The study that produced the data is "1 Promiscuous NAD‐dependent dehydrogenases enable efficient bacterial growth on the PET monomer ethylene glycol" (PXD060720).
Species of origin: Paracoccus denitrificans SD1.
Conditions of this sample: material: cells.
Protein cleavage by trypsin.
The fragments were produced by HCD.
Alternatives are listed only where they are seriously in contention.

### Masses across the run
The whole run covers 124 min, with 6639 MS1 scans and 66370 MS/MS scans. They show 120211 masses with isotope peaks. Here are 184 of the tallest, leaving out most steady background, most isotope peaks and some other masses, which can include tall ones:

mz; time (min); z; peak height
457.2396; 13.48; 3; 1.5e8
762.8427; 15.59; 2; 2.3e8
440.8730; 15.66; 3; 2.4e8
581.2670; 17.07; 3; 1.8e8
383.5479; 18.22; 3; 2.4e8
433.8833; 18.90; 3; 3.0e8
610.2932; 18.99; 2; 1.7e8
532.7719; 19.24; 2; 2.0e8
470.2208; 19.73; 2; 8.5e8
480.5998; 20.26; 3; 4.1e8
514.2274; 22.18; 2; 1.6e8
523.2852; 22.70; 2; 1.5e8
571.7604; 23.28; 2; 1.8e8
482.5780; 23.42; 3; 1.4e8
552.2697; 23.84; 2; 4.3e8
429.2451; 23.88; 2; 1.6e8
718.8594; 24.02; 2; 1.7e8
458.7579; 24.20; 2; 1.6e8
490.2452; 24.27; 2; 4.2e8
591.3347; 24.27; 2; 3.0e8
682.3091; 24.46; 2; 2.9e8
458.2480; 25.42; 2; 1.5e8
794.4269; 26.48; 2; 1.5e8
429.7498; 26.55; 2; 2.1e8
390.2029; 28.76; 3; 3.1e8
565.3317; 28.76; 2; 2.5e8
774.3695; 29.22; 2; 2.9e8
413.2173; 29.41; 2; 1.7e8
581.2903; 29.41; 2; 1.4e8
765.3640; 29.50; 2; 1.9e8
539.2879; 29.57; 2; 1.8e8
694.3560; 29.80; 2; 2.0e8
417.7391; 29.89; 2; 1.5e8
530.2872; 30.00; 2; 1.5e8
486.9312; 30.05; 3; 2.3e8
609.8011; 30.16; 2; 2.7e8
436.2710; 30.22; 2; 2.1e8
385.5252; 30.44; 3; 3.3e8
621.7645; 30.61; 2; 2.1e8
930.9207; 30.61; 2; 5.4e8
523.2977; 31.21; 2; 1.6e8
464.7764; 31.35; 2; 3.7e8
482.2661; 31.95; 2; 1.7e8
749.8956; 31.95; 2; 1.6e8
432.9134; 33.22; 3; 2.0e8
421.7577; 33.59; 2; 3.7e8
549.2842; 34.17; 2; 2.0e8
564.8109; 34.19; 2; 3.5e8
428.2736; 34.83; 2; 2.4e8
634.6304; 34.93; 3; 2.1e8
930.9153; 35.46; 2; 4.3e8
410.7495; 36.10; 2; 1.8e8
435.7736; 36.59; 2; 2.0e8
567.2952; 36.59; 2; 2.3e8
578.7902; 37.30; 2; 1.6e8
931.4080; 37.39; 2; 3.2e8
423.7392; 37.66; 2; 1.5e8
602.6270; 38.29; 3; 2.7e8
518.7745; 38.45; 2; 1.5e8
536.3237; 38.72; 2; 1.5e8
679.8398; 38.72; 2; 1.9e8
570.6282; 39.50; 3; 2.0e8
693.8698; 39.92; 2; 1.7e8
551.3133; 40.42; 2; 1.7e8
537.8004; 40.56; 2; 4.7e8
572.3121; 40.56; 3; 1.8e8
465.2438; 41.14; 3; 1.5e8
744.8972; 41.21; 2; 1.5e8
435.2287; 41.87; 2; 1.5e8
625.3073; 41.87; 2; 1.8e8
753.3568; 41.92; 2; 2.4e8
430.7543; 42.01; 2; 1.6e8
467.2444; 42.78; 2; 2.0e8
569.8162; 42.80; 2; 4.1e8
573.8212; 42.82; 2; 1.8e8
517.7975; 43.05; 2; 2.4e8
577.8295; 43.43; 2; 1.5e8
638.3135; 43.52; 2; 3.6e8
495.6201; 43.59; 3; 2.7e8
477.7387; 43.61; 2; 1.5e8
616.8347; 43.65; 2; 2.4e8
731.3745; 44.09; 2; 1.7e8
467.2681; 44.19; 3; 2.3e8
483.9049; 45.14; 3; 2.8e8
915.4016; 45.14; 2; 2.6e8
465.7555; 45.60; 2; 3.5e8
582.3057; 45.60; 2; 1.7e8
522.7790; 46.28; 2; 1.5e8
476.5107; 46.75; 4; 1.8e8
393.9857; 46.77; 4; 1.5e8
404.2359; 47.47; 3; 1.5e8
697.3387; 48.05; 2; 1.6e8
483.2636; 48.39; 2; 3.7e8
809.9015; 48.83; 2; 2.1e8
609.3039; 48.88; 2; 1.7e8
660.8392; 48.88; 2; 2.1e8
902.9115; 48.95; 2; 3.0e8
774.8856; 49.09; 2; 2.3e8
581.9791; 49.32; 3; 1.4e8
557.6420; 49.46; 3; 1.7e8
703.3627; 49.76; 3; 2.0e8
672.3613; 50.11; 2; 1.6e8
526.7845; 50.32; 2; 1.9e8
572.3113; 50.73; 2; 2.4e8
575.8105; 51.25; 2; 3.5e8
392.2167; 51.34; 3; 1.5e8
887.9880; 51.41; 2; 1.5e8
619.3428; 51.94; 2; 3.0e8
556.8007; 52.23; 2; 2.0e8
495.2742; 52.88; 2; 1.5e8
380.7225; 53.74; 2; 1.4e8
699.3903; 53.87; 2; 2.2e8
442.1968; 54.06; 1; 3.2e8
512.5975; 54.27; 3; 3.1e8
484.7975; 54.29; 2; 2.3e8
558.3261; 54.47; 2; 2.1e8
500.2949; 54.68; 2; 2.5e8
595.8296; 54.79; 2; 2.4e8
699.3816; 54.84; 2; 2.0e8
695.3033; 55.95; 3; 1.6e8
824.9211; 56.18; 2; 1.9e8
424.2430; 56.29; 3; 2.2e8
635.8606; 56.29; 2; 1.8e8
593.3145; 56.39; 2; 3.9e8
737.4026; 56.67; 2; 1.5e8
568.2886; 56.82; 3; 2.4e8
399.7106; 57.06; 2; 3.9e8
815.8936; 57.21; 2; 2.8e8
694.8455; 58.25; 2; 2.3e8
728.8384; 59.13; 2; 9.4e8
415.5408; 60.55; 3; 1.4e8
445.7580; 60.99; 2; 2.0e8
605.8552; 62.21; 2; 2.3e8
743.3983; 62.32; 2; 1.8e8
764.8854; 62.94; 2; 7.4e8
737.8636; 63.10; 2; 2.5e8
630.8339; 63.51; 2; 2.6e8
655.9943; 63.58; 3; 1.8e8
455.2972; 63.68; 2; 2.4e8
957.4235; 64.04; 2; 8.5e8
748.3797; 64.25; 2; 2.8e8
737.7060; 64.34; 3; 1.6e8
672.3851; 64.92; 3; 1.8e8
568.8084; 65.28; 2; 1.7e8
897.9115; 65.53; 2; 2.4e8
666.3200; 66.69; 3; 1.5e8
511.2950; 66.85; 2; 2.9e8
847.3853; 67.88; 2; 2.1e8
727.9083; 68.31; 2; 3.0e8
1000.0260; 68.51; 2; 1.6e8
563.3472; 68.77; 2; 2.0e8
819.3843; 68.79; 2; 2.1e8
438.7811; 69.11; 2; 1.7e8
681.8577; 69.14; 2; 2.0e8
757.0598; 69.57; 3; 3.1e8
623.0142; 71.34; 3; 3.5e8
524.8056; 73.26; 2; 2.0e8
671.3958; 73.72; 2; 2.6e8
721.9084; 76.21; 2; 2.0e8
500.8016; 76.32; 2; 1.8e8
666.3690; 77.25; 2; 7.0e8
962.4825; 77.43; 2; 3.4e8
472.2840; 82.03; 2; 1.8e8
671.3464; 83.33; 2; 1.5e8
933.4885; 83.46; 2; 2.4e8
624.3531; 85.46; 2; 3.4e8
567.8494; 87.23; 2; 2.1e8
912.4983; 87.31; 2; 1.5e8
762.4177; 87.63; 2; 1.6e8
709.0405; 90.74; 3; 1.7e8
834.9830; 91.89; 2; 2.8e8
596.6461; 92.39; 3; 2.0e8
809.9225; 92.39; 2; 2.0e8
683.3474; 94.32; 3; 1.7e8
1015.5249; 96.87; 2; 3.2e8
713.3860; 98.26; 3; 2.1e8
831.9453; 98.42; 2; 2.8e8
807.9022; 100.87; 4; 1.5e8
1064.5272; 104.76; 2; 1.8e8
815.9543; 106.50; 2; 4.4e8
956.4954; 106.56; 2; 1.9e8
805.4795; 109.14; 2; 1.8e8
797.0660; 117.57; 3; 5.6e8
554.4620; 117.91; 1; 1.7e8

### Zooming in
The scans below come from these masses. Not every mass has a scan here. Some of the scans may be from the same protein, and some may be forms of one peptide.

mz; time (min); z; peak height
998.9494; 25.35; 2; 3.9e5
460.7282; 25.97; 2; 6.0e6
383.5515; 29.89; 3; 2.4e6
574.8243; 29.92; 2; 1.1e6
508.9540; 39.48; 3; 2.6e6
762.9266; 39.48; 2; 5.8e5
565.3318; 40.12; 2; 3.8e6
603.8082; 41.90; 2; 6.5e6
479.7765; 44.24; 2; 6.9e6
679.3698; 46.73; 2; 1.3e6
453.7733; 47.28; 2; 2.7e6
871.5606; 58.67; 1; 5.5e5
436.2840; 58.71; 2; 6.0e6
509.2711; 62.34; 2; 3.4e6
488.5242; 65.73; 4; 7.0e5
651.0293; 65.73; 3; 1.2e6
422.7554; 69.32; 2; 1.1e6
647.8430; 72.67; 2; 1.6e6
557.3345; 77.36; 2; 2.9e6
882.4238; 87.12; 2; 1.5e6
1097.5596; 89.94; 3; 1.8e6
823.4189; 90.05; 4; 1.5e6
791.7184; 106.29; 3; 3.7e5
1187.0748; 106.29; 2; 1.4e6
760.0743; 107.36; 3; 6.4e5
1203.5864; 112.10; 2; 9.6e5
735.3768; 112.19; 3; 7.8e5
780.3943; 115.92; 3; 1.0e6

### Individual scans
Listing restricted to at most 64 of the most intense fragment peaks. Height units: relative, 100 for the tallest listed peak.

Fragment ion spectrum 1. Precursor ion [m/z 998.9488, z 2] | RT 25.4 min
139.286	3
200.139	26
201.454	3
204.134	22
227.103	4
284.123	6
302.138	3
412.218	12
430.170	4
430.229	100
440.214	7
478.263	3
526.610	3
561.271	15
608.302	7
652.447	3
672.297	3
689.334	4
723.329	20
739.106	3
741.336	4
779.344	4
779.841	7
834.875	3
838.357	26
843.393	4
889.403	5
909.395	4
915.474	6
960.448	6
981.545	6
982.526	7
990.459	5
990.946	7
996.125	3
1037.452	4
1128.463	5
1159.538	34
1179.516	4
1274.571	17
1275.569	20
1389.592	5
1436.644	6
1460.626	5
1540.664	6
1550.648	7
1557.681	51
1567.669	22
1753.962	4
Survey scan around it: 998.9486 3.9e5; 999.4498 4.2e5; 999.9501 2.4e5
Top candidate: no confident match

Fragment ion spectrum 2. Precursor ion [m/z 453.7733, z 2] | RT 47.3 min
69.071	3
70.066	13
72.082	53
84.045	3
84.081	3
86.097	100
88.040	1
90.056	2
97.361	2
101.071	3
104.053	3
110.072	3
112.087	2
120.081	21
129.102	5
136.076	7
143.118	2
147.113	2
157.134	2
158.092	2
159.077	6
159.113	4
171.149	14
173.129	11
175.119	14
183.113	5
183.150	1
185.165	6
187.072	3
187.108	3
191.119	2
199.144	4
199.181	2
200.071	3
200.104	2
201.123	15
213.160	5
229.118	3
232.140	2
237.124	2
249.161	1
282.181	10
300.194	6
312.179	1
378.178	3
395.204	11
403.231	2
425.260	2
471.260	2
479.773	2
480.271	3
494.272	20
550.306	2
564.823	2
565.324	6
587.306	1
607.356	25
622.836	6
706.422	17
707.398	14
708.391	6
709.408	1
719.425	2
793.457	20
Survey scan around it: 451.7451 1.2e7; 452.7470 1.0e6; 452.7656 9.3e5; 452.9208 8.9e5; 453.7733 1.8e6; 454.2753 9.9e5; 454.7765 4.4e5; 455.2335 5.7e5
Top candidate: ISVLVYGR
Assignment confidence: high
Also possible: -
Fragment assignments: {"86.097": "imm. L/I", "72.082": "imm. V", "607.356": "y5", "793.457": "y7", "494.272": "y4", "706.422": "y6", "201.123": "b2", "175.119": "y1", "173.129": "a2", "395.204": "y3", "282.181": "b3-H2O", "136.076": "imm. Y", "185.165": "int VL-CO", "300.194": "b3", "213.160": "int VL", "183.113": "b2-H2O", "159.113": "int SV-CO", "187.108": "int SV", "378.178": "y3-NH3", "232.140": "y2", "158.092": "y1-NH3", "112.087": "imm. R-NH3"}

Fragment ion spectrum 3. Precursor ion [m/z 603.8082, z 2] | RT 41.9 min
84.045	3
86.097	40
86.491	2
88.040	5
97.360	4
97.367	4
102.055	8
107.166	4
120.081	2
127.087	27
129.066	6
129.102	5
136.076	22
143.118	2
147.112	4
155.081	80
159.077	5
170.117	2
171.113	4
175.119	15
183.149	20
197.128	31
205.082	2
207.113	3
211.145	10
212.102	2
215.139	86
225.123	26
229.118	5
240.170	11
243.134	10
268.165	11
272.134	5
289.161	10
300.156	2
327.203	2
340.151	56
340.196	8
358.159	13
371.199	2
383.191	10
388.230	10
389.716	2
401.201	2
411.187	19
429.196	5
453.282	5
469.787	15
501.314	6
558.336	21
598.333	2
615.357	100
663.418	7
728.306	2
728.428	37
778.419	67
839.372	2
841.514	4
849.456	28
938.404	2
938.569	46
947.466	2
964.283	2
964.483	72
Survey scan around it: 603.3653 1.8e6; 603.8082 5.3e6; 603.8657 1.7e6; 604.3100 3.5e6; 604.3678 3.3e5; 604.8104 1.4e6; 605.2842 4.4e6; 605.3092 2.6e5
Top candidate: EIDAYGGLVNR
Assignment confidence: high
Also possible: -
Fragment assignments: {"615.357": "y6", "215.139": "a2", "964.483": "y9", "778.419": "y7", "340.151": "b3-H2O", "86.097": "imm. L/I", "849.456": "y8", "225.123": "b2-H2O", "136.076": "imm. Y", "558.336": "y5", "411.187": "b4-H2O", "175.119": "y1", "358.159": "b3", "289.161": "y2", "388.230": "y3", "243.134": "b2", "102.055": "a1", "501.314": "y4", "88.040": "imm. D", "272.134": "y2-NH3", "429.196": "b4", "229.118": "int ID", "171.113": "int GL", "84.045": "imm. E-H2O", "598.333": "y6-NH3", "327.203": "int LVN", "300.156": "int IDA", "371.199": "y3-NH3", "947.466": "y9-NH3", "389.716": "y7²⁺", "401.201": "a4", "143.118": "int GL-CO"}
Probably co-isolated: GPIPLPNKIEK (2+), giving y1 147.112, b2 155.081, b3 268.165, y6 728.428, y7 841.514, y8 938.569

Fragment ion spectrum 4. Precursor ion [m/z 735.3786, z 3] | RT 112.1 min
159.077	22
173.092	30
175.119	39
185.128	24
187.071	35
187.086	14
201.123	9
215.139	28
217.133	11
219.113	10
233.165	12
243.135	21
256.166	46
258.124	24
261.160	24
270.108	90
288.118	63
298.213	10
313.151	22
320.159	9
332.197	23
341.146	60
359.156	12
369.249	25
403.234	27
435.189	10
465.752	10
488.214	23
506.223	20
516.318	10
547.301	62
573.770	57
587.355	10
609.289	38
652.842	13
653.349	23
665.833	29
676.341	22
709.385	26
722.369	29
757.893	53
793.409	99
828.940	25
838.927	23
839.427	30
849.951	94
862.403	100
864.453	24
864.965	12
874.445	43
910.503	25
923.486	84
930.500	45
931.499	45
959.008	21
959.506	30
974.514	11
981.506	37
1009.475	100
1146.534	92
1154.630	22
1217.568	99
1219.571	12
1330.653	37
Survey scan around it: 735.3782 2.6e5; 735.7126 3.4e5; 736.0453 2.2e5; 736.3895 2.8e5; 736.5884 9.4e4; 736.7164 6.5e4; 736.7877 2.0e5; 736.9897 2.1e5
Top candidate: ADTAFLAALIAHFGEEPFQR
Assignment confidence: high
Also possible: -
Fragment assignments: {"862.403": "y7", "1009.475": "y8", "1217.568": "y10", "793.409": "y14²⁺", "849.951": "y15²⁺", "1146.534": "y9", "270.108": "b3-H2O", "923.486": "y16²⁺", "288.118": "b3", "547.301": "y4", "341.146": "b4-H2O", "573.770": "y9²⁺", "757.893": "y13²⁺", "256.166": "int LAA", "175.119": "y1", "609.289": "y10²⁺", "1330.653": "y11", "187.071": "b2", "173.092": "int TA", "959.506": "y17²⁺ isotope", "722.369": "y12²⁺", "665.833": "y11²⁺", "403.234": "int AFLA", "369.249": "int LAAL", "261.160": "int FL", "185.128": "int LA", "332.197": "int AFL", "488.214": "b5-H2O", "159.077": "a2", "676.341": "y5", "959.008": "y17²⁺", "506.223": "b5", "359.156": "b4", "233.165": "int FL-CO", "219.113": "int AF", "298.213": "int ALI", "435.189": "int DTAF", "320.159": "int TAF"}

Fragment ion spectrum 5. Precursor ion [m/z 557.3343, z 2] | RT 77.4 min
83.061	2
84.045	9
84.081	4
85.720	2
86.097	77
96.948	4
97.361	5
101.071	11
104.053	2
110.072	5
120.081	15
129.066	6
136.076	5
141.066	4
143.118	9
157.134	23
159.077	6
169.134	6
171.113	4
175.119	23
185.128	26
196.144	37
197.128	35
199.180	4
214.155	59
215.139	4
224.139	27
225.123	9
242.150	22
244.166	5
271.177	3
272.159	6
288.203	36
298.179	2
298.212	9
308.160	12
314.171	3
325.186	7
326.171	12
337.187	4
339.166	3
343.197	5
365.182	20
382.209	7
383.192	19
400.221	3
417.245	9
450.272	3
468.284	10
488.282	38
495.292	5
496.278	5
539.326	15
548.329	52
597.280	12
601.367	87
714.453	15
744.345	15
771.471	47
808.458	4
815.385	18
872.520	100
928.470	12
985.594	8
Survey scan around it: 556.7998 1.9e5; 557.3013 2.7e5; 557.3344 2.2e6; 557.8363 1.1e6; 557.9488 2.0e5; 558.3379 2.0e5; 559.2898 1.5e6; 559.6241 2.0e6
Top candidate: QLTGILAELR
Assignment confidence: high
Also possible: -
Fragment assignments: {"872.520": "y8", "601.367": "y5", "86.097": "imm. L/I", "214.155": "a2", "548.329": "precursor-H2O²⁺", "771.471": "y7", "488.282": "y4", "288.203": "y2", "197.128": "int LT-H2O", "224.139": "b2-H2O", "185.128": "int LA", "175.119": "y1", "157.134": "int LA-CO", "242.150": "b2", "383.192": "b4-NH3", "714.453": "y6", "326.171": "b3-NH3", "101.071": "a1", "84.045": "imm. E-H2O", "417.245": "y3", "225.123": "b2-NH3", "143.118": "int GI-CO", "298.212": "int ILA", "985.594": "y9", "325.186": "b3-H2O", "382.209": "b4-H2O", "159.077": "int TG", "272.159": "int LTG", "496.278": "b5-NH3", "343.197": "b3", "495.292": "b5-H2O", "808.458": "b8-H2O", "215.139": "int LT", "141.066": "int TG-H2O", "171.113": "int GI", "314.171": "int LAE", "271.177": "y2-NH3", "400.221": "b4"}

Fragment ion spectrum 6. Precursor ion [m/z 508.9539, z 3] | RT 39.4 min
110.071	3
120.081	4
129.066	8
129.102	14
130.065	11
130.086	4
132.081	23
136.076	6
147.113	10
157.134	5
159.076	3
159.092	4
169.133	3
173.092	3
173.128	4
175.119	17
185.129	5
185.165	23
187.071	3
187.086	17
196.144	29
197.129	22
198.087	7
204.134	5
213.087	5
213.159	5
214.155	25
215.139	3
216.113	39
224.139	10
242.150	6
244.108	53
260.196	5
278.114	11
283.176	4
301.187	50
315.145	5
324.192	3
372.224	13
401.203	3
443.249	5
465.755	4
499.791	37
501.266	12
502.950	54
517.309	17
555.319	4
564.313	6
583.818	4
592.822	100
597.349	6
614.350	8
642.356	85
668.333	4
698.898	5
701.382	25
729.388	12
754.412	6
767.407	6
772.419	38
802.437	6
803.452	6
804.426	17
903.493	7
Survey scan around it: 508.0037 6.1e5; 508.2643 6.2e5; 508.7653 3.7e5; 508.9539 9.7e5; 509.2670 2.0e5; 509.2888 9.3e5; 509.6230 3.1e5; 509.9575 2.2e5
Top candidate: QIVGEIRPDAGTIR
Assignment confidence: high
Also possible: -
Fragment assignments: {"592.822": "y11²⁺", "642.356": "y12²⁺", "502.950": "precursor-H2O³⁺", "499.791": "y9²⁺", "214.155": "a2", "185.165": "int IV-CO", "197.129": "int TI-H2O", "175.119": "y1", "517.309": "y5", "372.224": "y3-NH3", "729.388": "y7", "224.139": "b2-H2O", "129.066": "int AG", "242.150": "b2", "564.313": "y10²⁺", "213.159": "int IV", "443.249": "y8²⁺", "698.898": "y13²⁺", "213.087": "int PD", "583.818": "y11-H2O²⁺", "215.139": "int TI", "159.076": "int GT", "324.192": "b3-NH3", "187.071": "int GE"}
Probably co-isolated: GWASIEAPGK (2+), giving y1 147.113, y2 204.134, b2 244.108, y3 301.187, b3 315.145, y5 501.266, y6 614.350, y7 701.382, y8 772.419

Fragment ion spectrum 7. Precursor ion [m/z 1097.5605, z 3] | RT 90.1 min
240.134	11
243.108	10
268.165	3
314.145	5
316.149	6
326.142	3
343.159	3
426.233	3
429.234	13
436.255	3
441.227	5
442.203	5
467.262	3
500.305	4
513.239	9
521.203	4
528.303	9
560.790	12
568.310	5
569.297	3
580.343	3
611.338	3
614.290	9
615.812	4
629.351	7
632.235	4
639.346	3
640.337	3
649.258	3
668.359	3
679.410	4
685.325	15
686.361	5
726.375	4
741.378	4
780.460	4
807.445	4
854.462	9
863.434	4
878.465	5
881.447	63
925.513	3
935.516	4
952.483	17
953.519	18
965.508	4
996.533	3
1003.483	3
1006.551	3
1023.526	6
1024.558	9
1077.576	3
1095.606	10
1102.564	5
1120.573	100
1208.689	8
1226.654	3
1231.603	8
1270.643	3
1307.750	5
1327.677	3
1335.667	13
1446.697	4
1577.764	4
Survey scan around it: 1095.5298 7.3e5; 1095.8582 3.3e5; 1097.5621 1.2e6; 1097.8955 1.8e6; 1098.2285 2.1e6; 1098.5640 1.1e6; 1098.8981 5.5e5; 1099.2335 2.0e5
Top candidate: LVTDVTGPAVAALVQDYNQSQPAAPVATAQASH
Assignment confidence: high
Also possible: -
Fragment assignments: {"1120.573": "y12", "881.447": "y9", "952.483": "y10", "685.325": "y7", "1335.667": "y14", "429.234": "b4", "560.790": "y12²⁺", "240.134": "int PAA", "1095.606": "b12", "243.108": "y2", "1024.558": "b11", "513.239": "y5", "854.462": "b9", "528.303": "b5", "614.290": "y6", "1231.603": "y13-NH3", "1208.689": "b13", "629.351": "b6", "1023.526": "y11", "316.149": "int VTD", "441.227": "y9²⁺", "1102.564": "y12-H2O", "314.145": "y3", "442.203": "y4", "568.310": "int PVATAQ", "1307.750": "b14", "863.434": "y9-H2O", "500.305": "a5", "615.812": "y13-H2O²⁺", "1577.764": "y16", "935.516": "b10-H2O", "1446.697": "y15-NH3", "611.338": "b6-H2O", "668.359": "b7-H2O", "436.255": "int PAAPV", "268.165": "int PAV", "1006.551": "b11-H2O", "343.159": "int VQD"}

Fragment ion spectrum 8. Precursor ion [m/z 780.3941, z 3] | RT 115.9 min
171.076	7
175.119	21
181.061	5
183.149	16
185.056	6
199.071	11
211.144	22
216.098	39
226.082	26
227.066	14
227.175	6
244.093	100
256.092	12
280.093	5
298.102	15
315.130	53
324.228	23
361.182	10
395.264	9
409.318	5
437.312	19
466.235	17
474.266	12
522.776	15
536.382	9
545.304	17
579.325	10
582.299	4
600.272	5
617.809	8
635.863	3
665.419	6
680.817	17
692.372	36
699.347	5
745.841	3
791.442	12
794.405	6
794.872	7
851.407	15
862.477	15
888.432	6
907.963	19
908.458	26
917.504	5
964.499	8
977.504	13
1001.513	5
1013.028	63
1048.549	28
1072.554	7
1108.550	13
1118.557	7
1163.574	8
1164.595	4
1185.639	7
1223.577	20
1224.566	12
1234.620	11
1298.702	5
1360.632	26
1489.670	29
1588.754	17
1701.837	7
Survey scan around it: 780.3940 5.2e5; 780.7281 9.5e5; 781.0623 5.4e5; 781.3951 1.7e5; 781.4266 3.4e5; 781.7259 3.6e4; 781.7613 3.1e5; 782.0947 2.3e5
Top candidate: NEAPILLVEHDMDAVFALADR
Assignment confidence: high
Also possible: -
Fragment assignments: {"244.093": "b2", "1013.028": "y18²⁺", "315.130": "b3", "216.098": "a2", "692.372": "y6", "1489.670": "y13", "1048.549": "y19²⁺", "908.458": "y16²⁺ isotope", "1360.632": "y12", "226.082": "b2-H2O", "324.228": "int PIL", "211.144": "int PI", "175.119": "y1", "1223.577": "y11", "437.312": "int PILL", "907.963": "y16²⁺", "545.304": "y5", "1588.754": "y14", "680.817": "y12²⁺", "183.149": "int PI-CO", "862.477": "y8", "851.407": "y15²⁺", "298.102": "b3-NH3", "227.066": "b2-NH3", "1108.550": "y10", "977.504": "y9", "791.442": "y7", "474.266": "y4", "361.182": "y3", "536.382": "int PILLV", "395.264": "int APIL", "964.499": "y17²⁺", "794.872": "y14²⁺", "1701.837": "y15", "227.175": "int IL", "665.419": "int PILLVE"}

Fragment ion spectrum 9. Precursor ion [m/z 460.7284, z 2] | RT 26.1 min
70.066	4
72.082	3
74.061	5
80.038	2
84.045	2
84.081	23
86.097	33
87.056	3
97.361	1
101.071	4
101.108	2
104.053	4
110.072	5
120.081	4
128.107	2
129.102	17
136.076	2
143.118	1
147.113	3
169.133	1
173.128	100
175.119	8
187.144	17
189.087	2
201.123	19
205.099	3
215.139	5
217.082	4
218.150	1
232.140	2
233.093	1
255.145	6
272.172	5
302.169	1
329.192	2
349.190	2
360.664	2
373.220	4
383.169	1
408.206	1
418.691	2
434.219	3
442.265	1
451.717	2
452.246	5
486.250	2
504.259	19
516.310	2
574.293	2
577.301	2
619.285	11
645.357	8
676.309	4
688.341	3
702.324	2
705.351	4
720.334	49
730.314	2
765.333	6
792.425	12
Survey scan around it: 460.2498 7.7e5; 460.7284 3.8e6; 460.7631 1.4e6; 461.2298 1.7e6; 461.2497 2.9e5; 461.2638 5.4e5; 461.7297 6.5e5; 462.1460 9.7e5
Top candidate: SITDMTPR
Assignment confidence: high
Also possible: -
Fragment assignments: {"173.128": "a2", "720.334": "y6", "86.097": "imm. L/I", "201.123": "b2", "504.259": "y4", "187.144": "int IT-CO", "619.285": "y5", "175.119": "y1", "255.145": "y2-NH3", "74.061": "imm. T", "272.172": "y2", "215.139": "int IT", "373.220": "y3", "70.066": "imm. P", "104.053": "imm. M", "217.082": "int TD", "205.099": "int MT-CO", "189.087": "int TD-CO", "702.324": "y6-H2O", "486.250": "y4-H2O", "408.206": "y7-H2O²⁺", "233.093": "int MT", "302.169": "b3"}

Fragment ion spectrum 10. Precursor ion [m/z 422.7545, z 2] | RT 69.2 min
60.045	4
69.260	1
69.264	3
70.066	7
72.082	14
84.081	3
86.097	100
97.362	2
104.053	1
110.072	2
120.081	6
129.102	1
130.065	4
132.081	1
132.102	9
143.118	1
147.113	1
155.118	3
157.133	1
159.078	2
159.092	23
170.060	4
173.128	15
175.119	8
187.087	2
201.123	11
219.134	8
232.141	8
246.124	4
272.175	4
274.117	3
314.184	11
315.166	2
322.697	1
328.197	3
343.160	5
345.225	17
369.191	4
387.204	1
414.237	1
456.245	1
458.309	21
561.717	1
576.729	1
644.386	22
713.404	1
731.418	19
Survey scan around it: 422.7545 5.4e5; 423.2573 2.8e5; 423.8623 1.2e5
Top candidate: LSWLLGR
Assignment confidence: fairly high
Also possible: -
Fragment assignments: {"86.097": "imm. L/I", "159.092": "imm. W", "644.386": "y5", "458.309": "y4", "731.418": "y6", "345.225": "y3", "173.128": "a2", "314.184": "y5-NH3²⁺", "201.123": "b2", "232.141": "y2", "175.119": "y1", "369.191": "b3-H2O", "60.045": "imm. S", "246.124": "int SW-CO", "274.117": "int SW", "328.197": "y3-NH3", "387.204": "b3", "322.697": "y5²⁺", "414.237": "precursor-NH3²⁺", "713.404": "y6-H2O"}

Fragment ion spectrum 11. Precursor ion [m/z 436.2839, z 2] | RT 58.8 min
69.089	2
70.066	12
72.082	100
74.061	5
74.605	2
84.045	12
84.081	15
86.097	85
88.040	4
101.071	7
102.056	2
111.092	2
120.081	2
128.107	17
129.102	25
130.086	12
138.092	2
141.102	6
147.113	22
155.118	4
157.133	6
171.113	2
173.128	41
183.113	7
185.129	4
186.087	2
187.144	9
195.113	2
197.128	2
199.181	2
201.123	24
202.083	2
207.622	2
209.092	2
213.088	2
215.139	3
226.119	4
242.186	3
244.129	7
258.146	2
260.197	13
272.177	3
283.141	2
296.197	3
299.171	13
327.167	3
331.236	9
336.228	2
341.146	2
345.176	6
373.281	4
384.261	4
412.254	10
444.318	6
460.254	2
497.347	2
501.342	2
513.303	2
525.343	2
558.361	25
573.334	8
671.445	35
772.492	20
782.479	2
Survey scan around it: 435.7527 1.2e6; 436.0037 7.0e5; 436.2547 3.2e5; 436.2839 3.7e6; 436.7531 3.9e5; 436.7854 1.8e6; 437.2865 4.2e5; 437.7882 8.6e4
Top candidate: VTLGQLIK
Assignment confidence: high
Also possible: -
Fragment assignments: {"72.082": "imm. V", "86.097": "imm. L/I", "173.128": "a2", "671.445": "y6", "129.102": "y1-H2O", "558.361": "y5", "201.123": "b2", "147.113": "y1", "772.492": "y7", "84.081": "imm. K-NH3", "299.171": "int LGQ", "260.197": "y2", "130.086": "y1-NH3", "84.045": "imm. Q-NH3", "412.254": "int LGQL", "187.144": "int TL-CO", "183.113": "b2-H2O", "101.071": "imm. Q", "74.061": "imm. T", "373.281": "y3", "215.139": "int TL", "296.197": "b3-H2O", "242.186": "y2-H2O", "186.087": "int GQ", "171.113": "int LG", "501.342": "y4", "336.228": "y6²⁺", "197.128": "int TL-H2O"}

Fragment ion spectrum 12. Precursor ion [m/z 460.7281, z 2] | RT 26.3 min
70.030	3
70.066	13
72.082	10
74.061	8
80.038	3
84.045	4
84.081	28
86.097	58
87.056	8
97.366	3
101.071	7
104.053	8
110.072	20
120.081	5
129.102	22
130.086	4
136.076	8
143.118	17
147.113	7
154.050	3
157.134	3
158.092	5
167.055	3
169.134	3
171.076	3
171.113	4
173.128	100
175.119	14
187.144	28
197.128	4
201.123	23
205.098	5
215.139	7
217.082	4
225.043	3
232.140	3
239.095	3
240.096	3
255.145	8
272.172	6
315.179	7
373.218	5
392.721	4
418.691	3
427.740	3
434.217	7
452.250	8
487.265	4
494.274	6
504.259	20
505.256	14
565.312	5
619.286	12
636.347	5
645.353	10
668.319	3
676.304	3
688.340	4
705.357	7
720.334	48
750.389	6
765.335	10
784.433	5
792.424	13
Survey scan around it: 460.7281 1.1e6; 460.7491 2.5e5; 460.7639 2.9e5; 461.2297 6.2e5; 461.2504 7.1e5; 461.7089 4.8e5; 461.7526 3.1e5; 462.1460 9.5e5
The same precursor as scan 9 and at about the same time. The peaks in common include scan 9's b2, y1, y2, y3, y4, y5 and y6.
Top candidate: SITDMTPR
Assignment confidence: high
Also possible: -
Fragment assignments: {"173.128": "a2", "86.097": "imm. L/I", "720.334": "y6", "187.144": "int IT-CO", "201.123": "b2", "504.259": "y4", "175.119": "y1", "70.066": "imm. P", "619.286": "y5", "104.053": "imm. M", "74.061": "imm. T", "255.145": "y2-NH3", "215.139": "int IT", "272.172": "y2", "373.218": "y3", "158.092": "y1-NH3", "197.128": "int IT-H2O", "217.082": "int TD"}

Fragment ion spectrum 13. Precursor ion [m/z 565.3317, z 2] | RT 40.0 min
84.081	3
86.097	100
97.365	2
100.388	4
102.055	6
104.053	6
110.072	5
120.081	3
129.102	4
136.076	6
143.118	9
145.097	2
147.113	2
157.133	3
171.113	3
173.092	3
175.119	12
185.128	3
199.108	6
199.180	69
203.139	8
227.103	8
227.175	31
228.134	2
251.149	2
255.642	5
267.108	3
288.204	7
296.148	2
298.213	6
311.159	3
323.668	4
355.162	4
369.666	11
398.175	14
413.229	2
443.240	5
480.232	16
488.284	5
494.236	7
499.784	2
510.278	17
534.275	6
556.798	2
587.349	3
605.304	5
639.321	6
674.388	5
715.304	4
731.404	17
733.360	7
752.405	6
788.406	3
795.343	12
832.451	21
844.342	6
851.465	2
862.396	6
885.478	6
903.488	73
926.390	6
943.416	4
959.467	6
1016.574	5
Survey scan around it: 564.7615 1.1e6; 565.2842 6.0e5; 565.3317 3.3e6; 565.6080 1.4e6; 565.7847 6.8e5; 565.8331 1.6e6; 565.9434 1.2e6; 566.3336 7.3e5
Top candidate: IIATGSVAEIR
Assignment confidence: high
Also possible: -
Fragment assignments: {"86.097": "imm. L/I", "903.488": "y9", "199.180": "a2", "227.175": "b2", "832.451": "y8", "731.404": "y7", "175.119": "y1", "143.118": "int VA-CO", "288.204": "y2", "102.055": "imm. E", "298.213": "b3", "885.478": "y9-H2O", "674.388": "y6", "488.284": "y4", "1016.574": "y10", "443.240": "y9-H2O²⁺", "587.349": "y5", "173.092": "int AT", "185.128": "int IA", "171.113": "int VA", "157.133": "int IA-CO", "499.784": "y10-H2O²⁺", "145.097": "int AT-CO"}
Probably co-isolated: EHGLDYEVIEPHTR (3+), giving b2 267.108, y4 510.278, y5 639.321, b6 715.304, y6 752.405, b7 844.342, b8 943.416

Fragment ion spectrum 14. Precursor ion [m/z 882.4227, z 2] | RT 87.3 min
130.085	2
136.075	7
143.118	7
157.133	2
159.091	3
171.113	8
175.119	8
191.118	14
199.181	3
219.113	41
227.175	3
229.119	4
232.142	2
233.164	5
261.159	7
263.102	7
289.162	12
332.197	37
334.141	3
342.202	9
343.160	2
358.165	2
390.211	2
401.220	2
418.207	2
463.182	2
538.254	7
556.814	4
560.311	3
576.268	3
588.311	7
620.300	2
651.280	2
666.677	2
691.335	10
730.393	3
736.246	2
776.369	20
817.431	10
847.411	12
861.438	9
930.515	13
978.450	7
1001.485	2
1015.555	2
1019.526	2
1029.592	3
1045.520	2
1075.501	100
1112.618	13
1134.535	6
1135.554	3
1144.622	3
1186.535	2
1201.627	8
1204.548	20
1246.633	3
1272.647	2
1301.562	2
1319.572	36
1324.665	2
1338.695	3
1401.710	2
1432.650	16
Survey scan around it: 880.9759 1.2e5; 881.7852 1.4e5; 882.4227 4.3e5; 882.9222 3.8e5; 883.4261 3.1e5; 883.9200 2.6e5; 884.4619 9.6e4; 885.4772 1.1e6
Top candidate: AFLLDEPMAGMGLEGGR
Assignment confidence: high
Also possible: -
Fragment assignments: {"1075.501": "y11", "219.113": "b2", "332.197": "b3", "1319.572": "y13", "1204.548": "y12", "776.369": "y8", "1432.650": "y14", "191.118": "a2", "289.162": "y3", "847.411": "y9", "342.202": "int LLD", "171.113": "int GL", "175.119": "y1", "588.311": "y6", "143.118": "int GL-CO", "978.450": "y10", "538.254": "y11²⁺", "261.159": "int FL", "233.164": "int FL-CO", "229.119": "int LD", "227.175": "int LL", "199.181": "int LL-CO", "560.311": "b5", "651.280": "y13-H2O²⁺", "232.142": "y2", "1301.562": "y13-H2O", "418.207": "y4", "1186.535": "y12-H2O"}

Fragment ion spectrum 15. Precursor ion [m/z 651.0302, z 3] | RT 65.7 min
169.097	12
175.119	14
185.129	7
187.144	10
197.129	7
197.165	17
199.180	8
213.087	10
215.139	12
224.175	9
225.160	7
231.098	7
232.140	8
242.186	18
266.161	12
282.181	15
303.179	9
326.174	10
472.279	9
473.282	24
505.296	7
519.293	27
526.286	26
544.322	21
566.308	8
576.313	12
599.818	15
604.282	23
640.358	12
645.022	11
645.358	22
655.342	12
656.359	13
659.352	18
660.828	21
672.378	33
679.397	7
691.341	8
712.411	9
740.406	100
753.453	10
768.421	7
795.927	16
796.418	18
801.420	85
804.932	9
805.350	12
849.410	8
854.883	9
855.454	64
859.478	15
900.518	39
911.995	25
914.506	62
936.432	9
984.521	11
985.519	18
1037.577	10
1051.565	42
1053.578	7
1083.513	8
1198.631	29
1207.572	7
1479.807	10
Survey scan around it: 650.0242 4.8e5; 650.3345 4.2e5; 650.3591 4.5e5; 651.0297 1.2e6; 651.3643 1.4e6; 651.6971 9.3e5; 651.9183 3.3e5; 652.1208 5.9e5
Top candidate: KLTEPALFHIEQAGLAGR
Assignment confidence: high
Also possible: -
Fragment assignments: {"740.406": "y14²⁺", "801.420": "y8", "855.454": "y16²⁺", "914.506": "y9", "1051.565": "y10", "900.518": "b8", "672.378": "y7", "1198.631": "y11", "519.293": "b9²⁺", "526.286": "y10²⁺", "911.995": "y17²⁺", "473.282": "y5", "645.358": "precursor-NH3³⁺", "544.322": "y6", "796.418": "y15-NH3²⁺", "242.186": "b2", "795.927": "y15-H2O²⁺", "599.818": "y11²⁺", "282.181": "int PAL", "175.119": "y1", "656.359": "y12²⁺", "169.097": "int PA", "640.358": "b6", "215.139": "int LT", "645.022": "precursor-H2O³⁺", "753.453": "b7", "213.087": "int TE-H2O", "187.144": "int LT-CO", "1037.577": "b9", "1479.807": "y14", "303.179": "y3", "224.175": "b2-H2O", "472.279": "b4", "804.932": "y15²⁺", "232.140": "y2", "566.308": "int PALFH", "679.397": "int PALFHI", "225.160": "b2-NH3", "197.129": "int LT-H2O", "185.129": "int AL", "231.098": "int TE", "768.421": "b14²⁺"}

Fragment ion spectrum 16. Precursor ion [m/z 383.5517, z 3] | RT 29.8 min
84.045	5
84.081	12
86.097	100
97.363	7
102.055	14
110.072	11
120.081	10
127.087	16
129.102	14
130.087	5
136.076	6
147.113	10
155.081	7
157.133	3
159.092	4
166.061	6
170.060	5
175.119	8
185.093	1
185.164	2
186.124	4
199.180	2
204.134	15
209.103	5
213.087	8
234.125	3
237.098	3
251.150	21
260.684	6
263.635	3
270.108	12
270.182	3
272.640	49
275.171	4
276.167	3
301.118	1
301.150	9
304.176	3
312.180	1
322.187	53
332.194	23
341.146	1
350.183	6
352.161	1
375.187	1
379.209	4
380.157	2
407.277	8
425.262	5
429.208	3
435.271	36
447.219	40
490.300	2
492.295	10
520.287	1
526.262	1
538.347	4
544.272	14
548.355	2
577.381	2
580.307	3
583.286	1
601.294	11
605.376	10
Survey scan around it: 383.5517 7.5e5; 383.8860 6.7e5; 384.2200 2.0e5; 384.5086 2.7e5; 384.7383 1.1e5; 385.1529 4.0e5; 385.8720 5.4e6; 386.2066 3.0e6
Top candidate: IHALIGPN[Deamidated]GAGK
Assignment confidence: fairly high
Also possible: LHALLGPN[Deamidated]GAGK [very low]
Fragment assignments, taking the likeliest candidate: {"86.097": "imm. L/I", "322.187": "b3", "272.640": "y6²⁺", "447.219": "y5", "435.271": "b4", "332.194": "y4", "251.150": "b2", "127.087": "int GP-CO", "204.134": "y2", "544.272": "y6", "129.102": "y1-H2O", "84.081": "imm. K-NH3", "270.108": "int GPN[Deamidated]", "601.294": "y7", "110.072": "imm. H", "605.376": "b6", "147.113": "y1", "301.150": "y7²⁺", "407.277": "a4", "213.087": "int PN[Deamidated]", "155.081": "int GP", "209.103": "int HA", "130.087": "y1-NH3", "186.124": "y2-H2O", "275.171": "y3", "304.176": "b3-H2O", "577.381": "a6", "548.355": "b5", "341.146": "int PN[Deamidated]GA", "185.093": "int PN[Deamidated]-CO"}

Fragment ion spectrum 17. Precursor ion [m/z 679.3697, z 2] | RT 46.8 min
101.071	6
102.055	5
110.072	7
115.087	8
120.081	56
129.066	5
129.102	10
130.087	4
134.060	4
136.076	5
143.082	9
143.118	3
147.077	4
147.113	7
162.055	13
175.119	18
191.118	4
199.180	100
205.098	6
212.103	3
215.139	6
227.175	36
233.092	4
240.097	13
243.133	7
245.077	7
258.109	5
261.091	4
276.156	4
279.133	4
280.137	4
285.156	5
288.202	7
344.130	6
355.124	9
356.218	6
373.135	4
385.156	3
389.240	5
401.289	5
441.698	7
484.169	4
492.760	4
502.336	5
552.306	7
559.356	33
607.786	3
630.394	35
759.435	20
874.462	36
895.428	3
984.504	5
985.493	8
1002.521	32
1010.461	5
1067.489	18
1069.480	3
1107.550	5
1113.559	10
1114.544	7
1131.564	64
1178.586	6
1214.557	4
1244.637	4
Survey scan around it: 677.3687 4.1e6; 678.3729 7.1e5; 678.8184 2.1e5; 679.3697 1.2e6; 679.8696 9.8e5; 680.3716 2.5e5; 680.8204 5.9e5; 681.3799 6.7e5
Top candidate: LIEQDEAGTILR
Assignment confidence: high
Also possible: -
Fragment assignments: {"199.180": "a2", "1131.564": "y10", "874.462": "y8", "227.175": "b2", "630.394": "y6", "559.356": "y5", "1002.521": "y9", "759.435": "y7", "175.119": "y1", "240.097": "int EQ-H2O", "1113.559": "y10-H2O", "355.124": "int EQD-H2O", "985.493": "y9-NH3", "245.077": "int DE", "288.202": "y2", "1114.544": "y10-NH3", "243.133": "int IE", "356.218": "b3", "101.071": "imm. Q", "215.139": "int TI", "129.066": "int AG", "102.055": "imm. E", "258.109": "int EQ", "984.504": "y9-H2O", "502.336": "y4", "401.289": "y3", "492.760": "y9-H2O²⁺", "1244.637": "y11", "373.135": "int EQD"}

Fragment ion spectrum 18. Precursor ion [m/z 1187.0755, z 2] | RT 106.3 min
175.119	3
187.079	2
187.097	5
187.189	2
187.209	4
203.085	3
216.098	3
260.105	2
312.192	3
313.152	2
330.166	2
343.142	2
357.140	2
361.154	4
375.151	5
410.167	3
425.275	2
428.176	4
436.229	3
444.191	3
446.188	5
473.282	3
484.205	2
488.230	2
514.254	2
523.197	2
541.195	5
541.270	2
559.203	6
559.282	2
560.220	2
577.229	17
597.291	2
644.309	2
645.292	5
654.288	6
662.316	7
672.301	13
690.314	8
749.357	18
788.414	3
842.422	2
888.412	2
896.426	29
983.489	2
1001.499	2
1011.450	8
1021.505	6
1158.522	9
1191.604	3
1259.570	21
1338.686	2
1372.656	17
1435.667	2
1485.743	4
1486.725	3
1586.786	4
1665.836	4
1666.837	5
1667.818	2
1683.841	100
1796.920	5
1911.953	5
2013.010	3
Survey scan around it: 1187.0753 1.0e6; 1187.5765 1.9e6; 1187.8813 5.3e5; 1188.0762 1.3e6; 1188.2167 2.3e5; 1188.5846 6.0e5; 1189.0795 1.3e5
Top candidate: MAGTTDIPTLLTFDFPSENFR
Assignment confidence: high
Also possible: -
Fragment assignments: {"1683.841": "y14", "896.426": "y7", "1259.570": "y10", "749.357": "y6", "577.229": "b6", "1372.656": "y11", "672.301": "b7-H2O", "1158.522": "y9", "1011.450": "y8", "690.314": "b7", "662.316": "a7", "1666.837": "y14-H2O isotope", "375.151": "int GTTD", "1796.920": "y15", "1911.953": "y16", "361.154": "b4", "428.176": "int PSEN", "1586.786": "y13", "1665.836": "y14-H2O", "1485.743": "y12", "436.229": "y3", "175.119": "y1", "203.085": "b2", "444.191": "b5-H2O", "312.192": "int IPT", "2013.010": "y17", "330.166": "int TDI", "260.105": "b3", "1001.499": "b10", "343.142": "b4-H2O", "842.422": "y14²⁺", "425.275": "int IPTL", "888.412": "b9", "983.489": "b10-H2O"}

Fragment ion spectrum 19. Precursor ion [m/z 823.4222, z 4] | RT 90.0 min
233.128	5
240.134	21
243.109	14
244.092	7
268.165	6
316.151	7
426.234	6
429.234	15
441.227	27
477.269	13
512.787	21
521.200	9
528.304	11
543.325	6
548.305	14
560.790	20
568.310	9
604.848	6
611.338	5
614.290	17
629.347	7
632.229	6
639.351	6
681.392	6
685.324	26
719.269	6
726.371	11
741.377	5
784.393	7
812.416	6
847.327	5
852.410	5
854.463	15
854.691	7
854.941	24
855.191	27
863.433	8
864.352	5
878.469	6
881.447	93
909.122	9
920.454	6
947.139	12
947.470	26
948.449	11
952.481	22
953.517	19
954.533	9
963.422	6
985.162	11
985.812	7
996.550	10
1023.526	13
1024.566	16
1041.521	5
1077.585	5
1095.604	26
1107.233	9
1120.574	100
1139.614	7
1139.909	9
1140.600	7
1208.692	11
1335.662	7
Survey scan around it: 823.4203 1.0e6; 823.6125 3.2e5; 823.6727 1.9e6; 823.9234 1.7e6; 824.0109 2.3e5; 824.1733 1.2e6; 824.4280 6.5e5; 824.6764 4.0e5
Same neutral mass as scan 7, at another charge and at about the same time. The peaks in common include that scan's y7, y9, y9²⁺, y10, y11, y12, y12²⁺ and y14.
Top candidate: LVTDVTGPAVAALVQDYNQSQPAAPVATAQASH
Assignment confidence: high
Also possible: -
Fragment assignments: {"1120.574": "y12", "881.447": "y9", "441.227": "y9²⁺", "1095.604": "b12", "685.324": "y7", "952.481": "y10", "240.134": "int PAA", "560.790": "y12²⁺", "953.517": "b10", "614.290": "y6", "1024.566": "b11", "429.234": "b4", "854.463": "b9", "243.109": "y2", "1023.526": "y11", "528.304": "b5", "1208.692": "b13", "521.200": "int QDYN", "568.310": "int PVATAQ", "863.433": "y9-H2O", "629.347": "b6", "784.393": "y8", "1335.662": "y14", "316.151": "int VTD", "244.092": "int QD", "268.165": "int PAV", "611.338": "b6-H2O", "1077.585": "b12-H2O"}

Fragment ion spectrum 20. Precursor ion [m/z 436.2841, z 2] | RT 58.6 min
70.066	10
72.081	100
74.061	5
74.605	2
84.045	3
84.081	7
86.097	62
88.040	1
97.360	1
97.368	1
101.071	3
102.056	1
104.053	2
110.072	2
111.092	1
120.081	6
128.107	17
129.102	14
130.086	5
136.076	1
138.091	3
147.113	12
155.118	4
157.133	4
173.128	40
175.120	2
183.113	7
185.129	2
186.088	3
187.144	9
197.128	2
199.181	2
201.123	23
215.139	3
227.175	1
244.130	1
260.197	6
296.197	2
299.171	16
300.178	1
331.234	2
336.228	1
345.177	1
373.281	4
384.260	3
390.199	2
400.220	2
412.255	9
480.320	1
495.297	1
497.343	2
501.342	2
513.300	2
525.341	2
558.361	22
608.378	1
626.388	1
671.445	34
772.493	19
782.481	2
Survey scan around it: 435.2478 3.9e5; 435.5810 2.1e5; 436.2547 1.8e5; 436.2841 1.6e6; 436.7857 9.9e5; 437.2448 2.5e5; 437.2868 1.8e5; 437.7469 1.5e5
Same precursor as scan 11 and at about the same time. Shared peaks include that scan's y1, y2, y3, y4, y5, y6, y6²⁺ and y7.
Top candidate: VTLGQLIK
Assignment confidence: high
Also possible: -
Fragment assignments: {"72.081": "imm. V", "86.097": "imm. L/I", "173.128": "a2", "671.445": "y6", "201.123": "b2", "558.361": "y5", "772.493": "y7", "299.171": "int LGQ", "129.102": "y1-H2O", "147.113": "y1", "187.144": "int TL-CO", "412.255": "int LGQL", "84.081": "imm. K-NH3", "183.113": "b2-H2O", "260.197": "y2", "74.061": "imm. T", "130.086": "y1-NH3", "373.281": "y3", "101.071": "imm. Q", "84.045": "imm. Q-NH3", "215.139": "int TL", "186.088": "int GQ", "197.128": "int TL-H2O", "400.220": "int TLGQ", "296.197": "b3-H2O", "199.181": "int LI-CO", "501.342": "y4", "336.228": "y6²⁺", "227.175": "int LI"}

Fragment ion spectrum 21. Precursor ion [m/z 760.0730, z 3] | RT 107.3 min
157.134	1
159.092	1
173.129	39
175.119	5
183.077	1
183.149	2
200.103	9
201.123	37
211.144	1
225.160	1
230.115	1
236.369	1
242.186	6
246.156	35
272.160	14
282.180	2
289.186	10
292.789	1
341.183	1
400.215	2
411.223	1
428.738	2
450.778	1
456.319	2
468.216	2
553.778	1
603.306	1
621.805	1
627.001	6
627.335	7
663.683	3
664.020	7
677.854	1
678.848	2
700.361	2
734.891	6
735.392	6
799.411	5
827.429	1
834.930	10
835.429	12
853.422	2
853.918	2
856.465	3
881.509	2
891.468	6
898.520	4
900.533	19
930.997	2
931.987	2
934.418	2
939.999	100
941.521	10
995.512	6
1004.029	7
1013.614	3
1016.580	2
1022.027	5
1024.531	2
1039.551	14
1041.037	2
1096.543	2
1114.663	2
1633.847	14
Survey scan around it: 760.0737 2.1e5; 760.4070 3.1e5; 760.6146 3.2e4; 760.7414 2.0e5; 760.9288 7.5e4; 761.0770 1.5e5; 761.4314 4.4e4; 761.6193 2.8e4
Top candidate: SLAQPLAELLEAADRPLEDAR
Assignment confidence: high
Also possible: -
Fragment assignments: {"939.999": "y17²⁺", "173.129": "a2", "201.123": "b2", "246.156": "y2", "272.160": "b3", "1039.551": "y19²⁺", "835.429": "y15²⁺ isotope", "834.930": "y15²⁺", "200.103": "int AQ", "1004.029": "y18²⁺", "995.512": "y18-NH3²⁺", "891.468": "y16²⁺", "735.392": "y13²⁺ isotope", "734.891": "y13²⁺", "799.411": "y14²⁺", "175.119": "y1", "856.465": "y7", "183.149": "int PL-CO", "700.361": "y6", "428.738": "y7²⁺", "400.215": "b4", "282.180": "int PLA", "930.997": "y17-H2O²⁺", "1096.543": "y10-NH3", "411.223": "int PLAE", "621.805": "y11²⁺", "603.306": "y5", "211.144": "int PL"}

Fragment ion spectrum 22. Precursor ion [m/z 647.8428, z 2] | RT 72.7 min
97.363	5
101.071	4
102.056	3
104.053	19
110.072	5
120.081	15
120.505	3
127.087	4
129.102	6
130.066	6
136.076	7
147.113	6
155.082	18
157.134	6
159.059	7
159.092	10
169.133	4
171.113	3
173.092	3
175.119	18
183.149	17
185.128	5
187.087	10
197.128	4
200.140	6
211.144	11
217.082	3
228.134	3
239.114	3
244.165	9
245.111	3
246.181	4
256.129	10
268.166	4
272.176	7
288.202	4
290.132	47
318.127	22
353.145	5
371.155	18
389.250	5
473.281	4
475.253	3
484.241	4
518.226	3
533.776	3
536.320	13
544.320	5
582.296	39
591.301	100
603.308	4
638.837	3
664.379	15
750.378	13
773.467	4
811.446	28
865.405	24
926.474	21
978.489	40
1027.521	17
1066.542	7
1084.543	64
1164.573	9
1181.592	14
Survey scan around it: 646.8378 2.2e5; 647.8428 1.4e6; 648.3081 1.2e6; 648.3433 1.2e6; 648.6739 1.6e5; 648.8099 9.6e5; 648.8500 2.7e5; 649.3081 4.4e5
Top candidate: LPGTDFQFTIR
Assignment confidence: high
Also possible: -
Fragment assignments: {"591.301": "y10²⁺", "1084.543": "y9", "582.296": "y10-H2O²⁺", "811.446": "y6", "926.474": "y7", "155.082": "int PG", "371.155": "int PGTD", "175.119": "y1", "183.149": "a2", "1027.521": "y8", "120.081": "imm. F", "664.379": "y5", "1181.592": "y10", "536.320": "y4", "211.144": "b2", "256.129": "int PGT", "1164.573": "y10-NH3", "1066.542": "y9-H2O", "389.250": "y3", "127.087": "int PG-CO", "288.202": "y2", "101.071": "imm. Q", "484.241": "b5", "268.166": "b3", "638.837": "precursor-H2O²⁺", "518.226": "int PGTDF", "217.082": "int TD"}
Probably co-isolated: MWLDFQNDVK (2+), giving y1 147.113, y2 246.181, b2 318.127, y4 475.253, y5 603.308, y6 750.378, y7 865.405, y8 978.489

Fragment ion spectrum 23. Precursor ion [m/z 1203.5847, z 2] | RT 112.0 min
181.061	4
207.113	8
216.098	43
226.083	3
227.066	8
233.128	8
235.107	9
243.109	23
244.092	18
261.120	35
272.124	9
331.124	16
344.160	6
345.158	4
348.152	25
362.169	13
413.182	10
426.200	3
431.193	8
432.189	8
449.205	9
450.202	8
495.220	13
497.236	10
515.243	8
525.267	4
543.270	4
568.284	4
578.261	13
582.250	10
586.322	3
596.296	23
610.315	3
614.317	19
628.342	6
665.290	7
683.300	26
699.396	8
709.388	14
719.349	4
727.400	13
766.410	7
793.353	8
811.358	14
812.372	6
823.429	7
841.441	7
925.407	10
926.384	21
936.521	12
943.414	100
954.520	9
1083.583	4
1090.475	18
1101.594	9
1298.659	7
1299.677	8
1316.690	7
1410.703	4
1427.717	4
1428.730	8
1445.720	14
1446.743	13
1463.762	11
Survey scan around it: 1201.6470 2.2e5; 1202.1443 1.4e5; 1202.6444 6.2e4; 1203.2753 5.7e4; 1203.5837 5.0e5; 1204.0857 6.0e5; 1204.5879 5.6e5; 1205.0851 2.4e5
Top candidate: not identified

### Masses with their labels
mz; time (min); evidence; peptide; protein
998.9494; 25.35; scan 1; unknown; -
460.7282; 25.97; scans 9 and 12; SITDMTPR; nqo13
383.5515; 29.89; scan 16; IHALIGPN[Deamidated]GAGK; Amino acid/amide ABC transporter ATP-binding protein 1, HAAT family (A1BCB4)
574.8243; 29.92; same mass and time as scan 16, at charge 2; IHALIGPN[Deamidated]GAGK; Amino acid/amide ABC transporter ATP-binding protein 1, HAAT family (A1BCB4)
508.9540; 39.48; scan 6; QIVGEIRPDAGTIR; Amino acid/amide ABC transporter ATP-binding protein 1, HAAT family (A1BCB4)
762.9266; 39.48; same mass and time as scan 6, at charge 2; QIVGEIRPDAGTIR; Amino acid/amide ABC transporter ATP-binding protein 1, HAAT family (A1BCB4)
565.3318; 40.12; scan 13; IIATGSVAEIR; Amino acid/amide ABC transporter ATP-binding protein 1, HAAT family (A1BCB4)
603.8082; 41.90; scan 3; EIDAYGGLVNR; nqo13
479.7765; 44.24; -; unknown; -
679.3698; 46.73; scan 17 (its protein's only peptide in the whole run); LIEQDEAGTILR; Adenylyl cyclase class-3/4/guanylyl cyclase (A1B7Q0) (rests on one peptide)
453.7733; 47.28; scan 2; ISVLVYGR; Amino acid/amide ABC transporter ATP-binding protein 1, HAAT family (A1BCB4)
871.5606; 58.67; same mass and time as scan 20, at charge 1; VTLGQLIK; nqo13
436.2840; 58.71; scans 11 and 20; VTLGQLIK; nqo13
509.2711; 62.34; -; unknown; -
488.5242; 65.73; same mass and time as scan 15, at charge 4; KLTEPALFHIEQAGLAGR; Amino acid/amide ABC transporter ATP-binding protein 1, HAAT family (A1BCB4)
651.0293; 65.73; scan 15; KLTEPALFHIEQAGLAGR; Amino acid/amide ABC transporter ATP-binding protein 1, HAAT family (A1BCB4)
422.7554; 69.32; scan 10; LSWLLGR; Uncharacterized protein (A1B8A9)
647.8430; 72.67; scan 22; LPGTDFQFTIR; Uncharacterized protein (A1B8A9)
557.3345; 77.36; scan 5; QLTGILAELR; Amino acid/amide ABC transporter ATP-binding protein 1, HAAT family (A1BCB4)
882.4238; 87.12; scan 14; AFLLDEPMAGMGLEGGR; Amino acid/amide ABC transporter ATP-binding protein 1, HAAT family (A1BCB4)
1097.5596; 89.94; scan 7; LVTDVTGPAVAALVQDYNQSQPAAPVATAQASH; nqo13
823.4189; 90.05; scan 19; LVTDVTGPAVAALVQDYNQSQPAAPVATAQASH; nqo13
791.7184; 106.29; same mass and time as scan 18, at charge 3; MAGTTDIPTLLTFDFPSENFR; nqo13
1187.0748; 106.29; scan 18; MAGTTDIPTLLTFDFPSENFR; nqo13
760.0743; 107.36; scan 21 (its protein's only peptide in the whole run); SLAQPLAELLEAADRPLEDAR; Rieske (2Fe-2S) domain protein (A1B7P2) (rests on one peptide)
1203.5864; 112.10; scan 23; unknown; -
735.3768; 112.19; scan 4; ADTAFLAALIAHFGEEPFQR; Uncharacterized protein (A1B8A9)
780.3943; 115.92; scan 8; NEAPILLVEHDMDAVFALADR; Amino acid/amide ABC transporter ATP-binding protein 1, HAAT family (A1BCB4)

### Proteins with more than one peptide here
- Scans 2, 5, 6, 8, 13, 14, 15 and 16: 8 peptides of Amino acid/amide ABC transporter ATP-binding protein 1, HAAT family (Pden_5098, A1BCB4). These scans cover residues 38-49, 55-68, 129-146 and 174-240 of its 254 residues.
- Scans 3, 7, 9, 11, 12, 18, 19 and 20: 5 peptides of NADH-quinone oxidoreductase chain 13 (nqo13, P29925). These scans cover residues 187-207, 368-378, 441-448, 453-460 and 481-513 of its 513 residues.
- Scans 4, 10 and 22: 3 peptides of Uncharacterized protein (Pden_3686, A1B8A9). These scans cover residues 11-21, 47-66 and 74-80 of its 137 residues.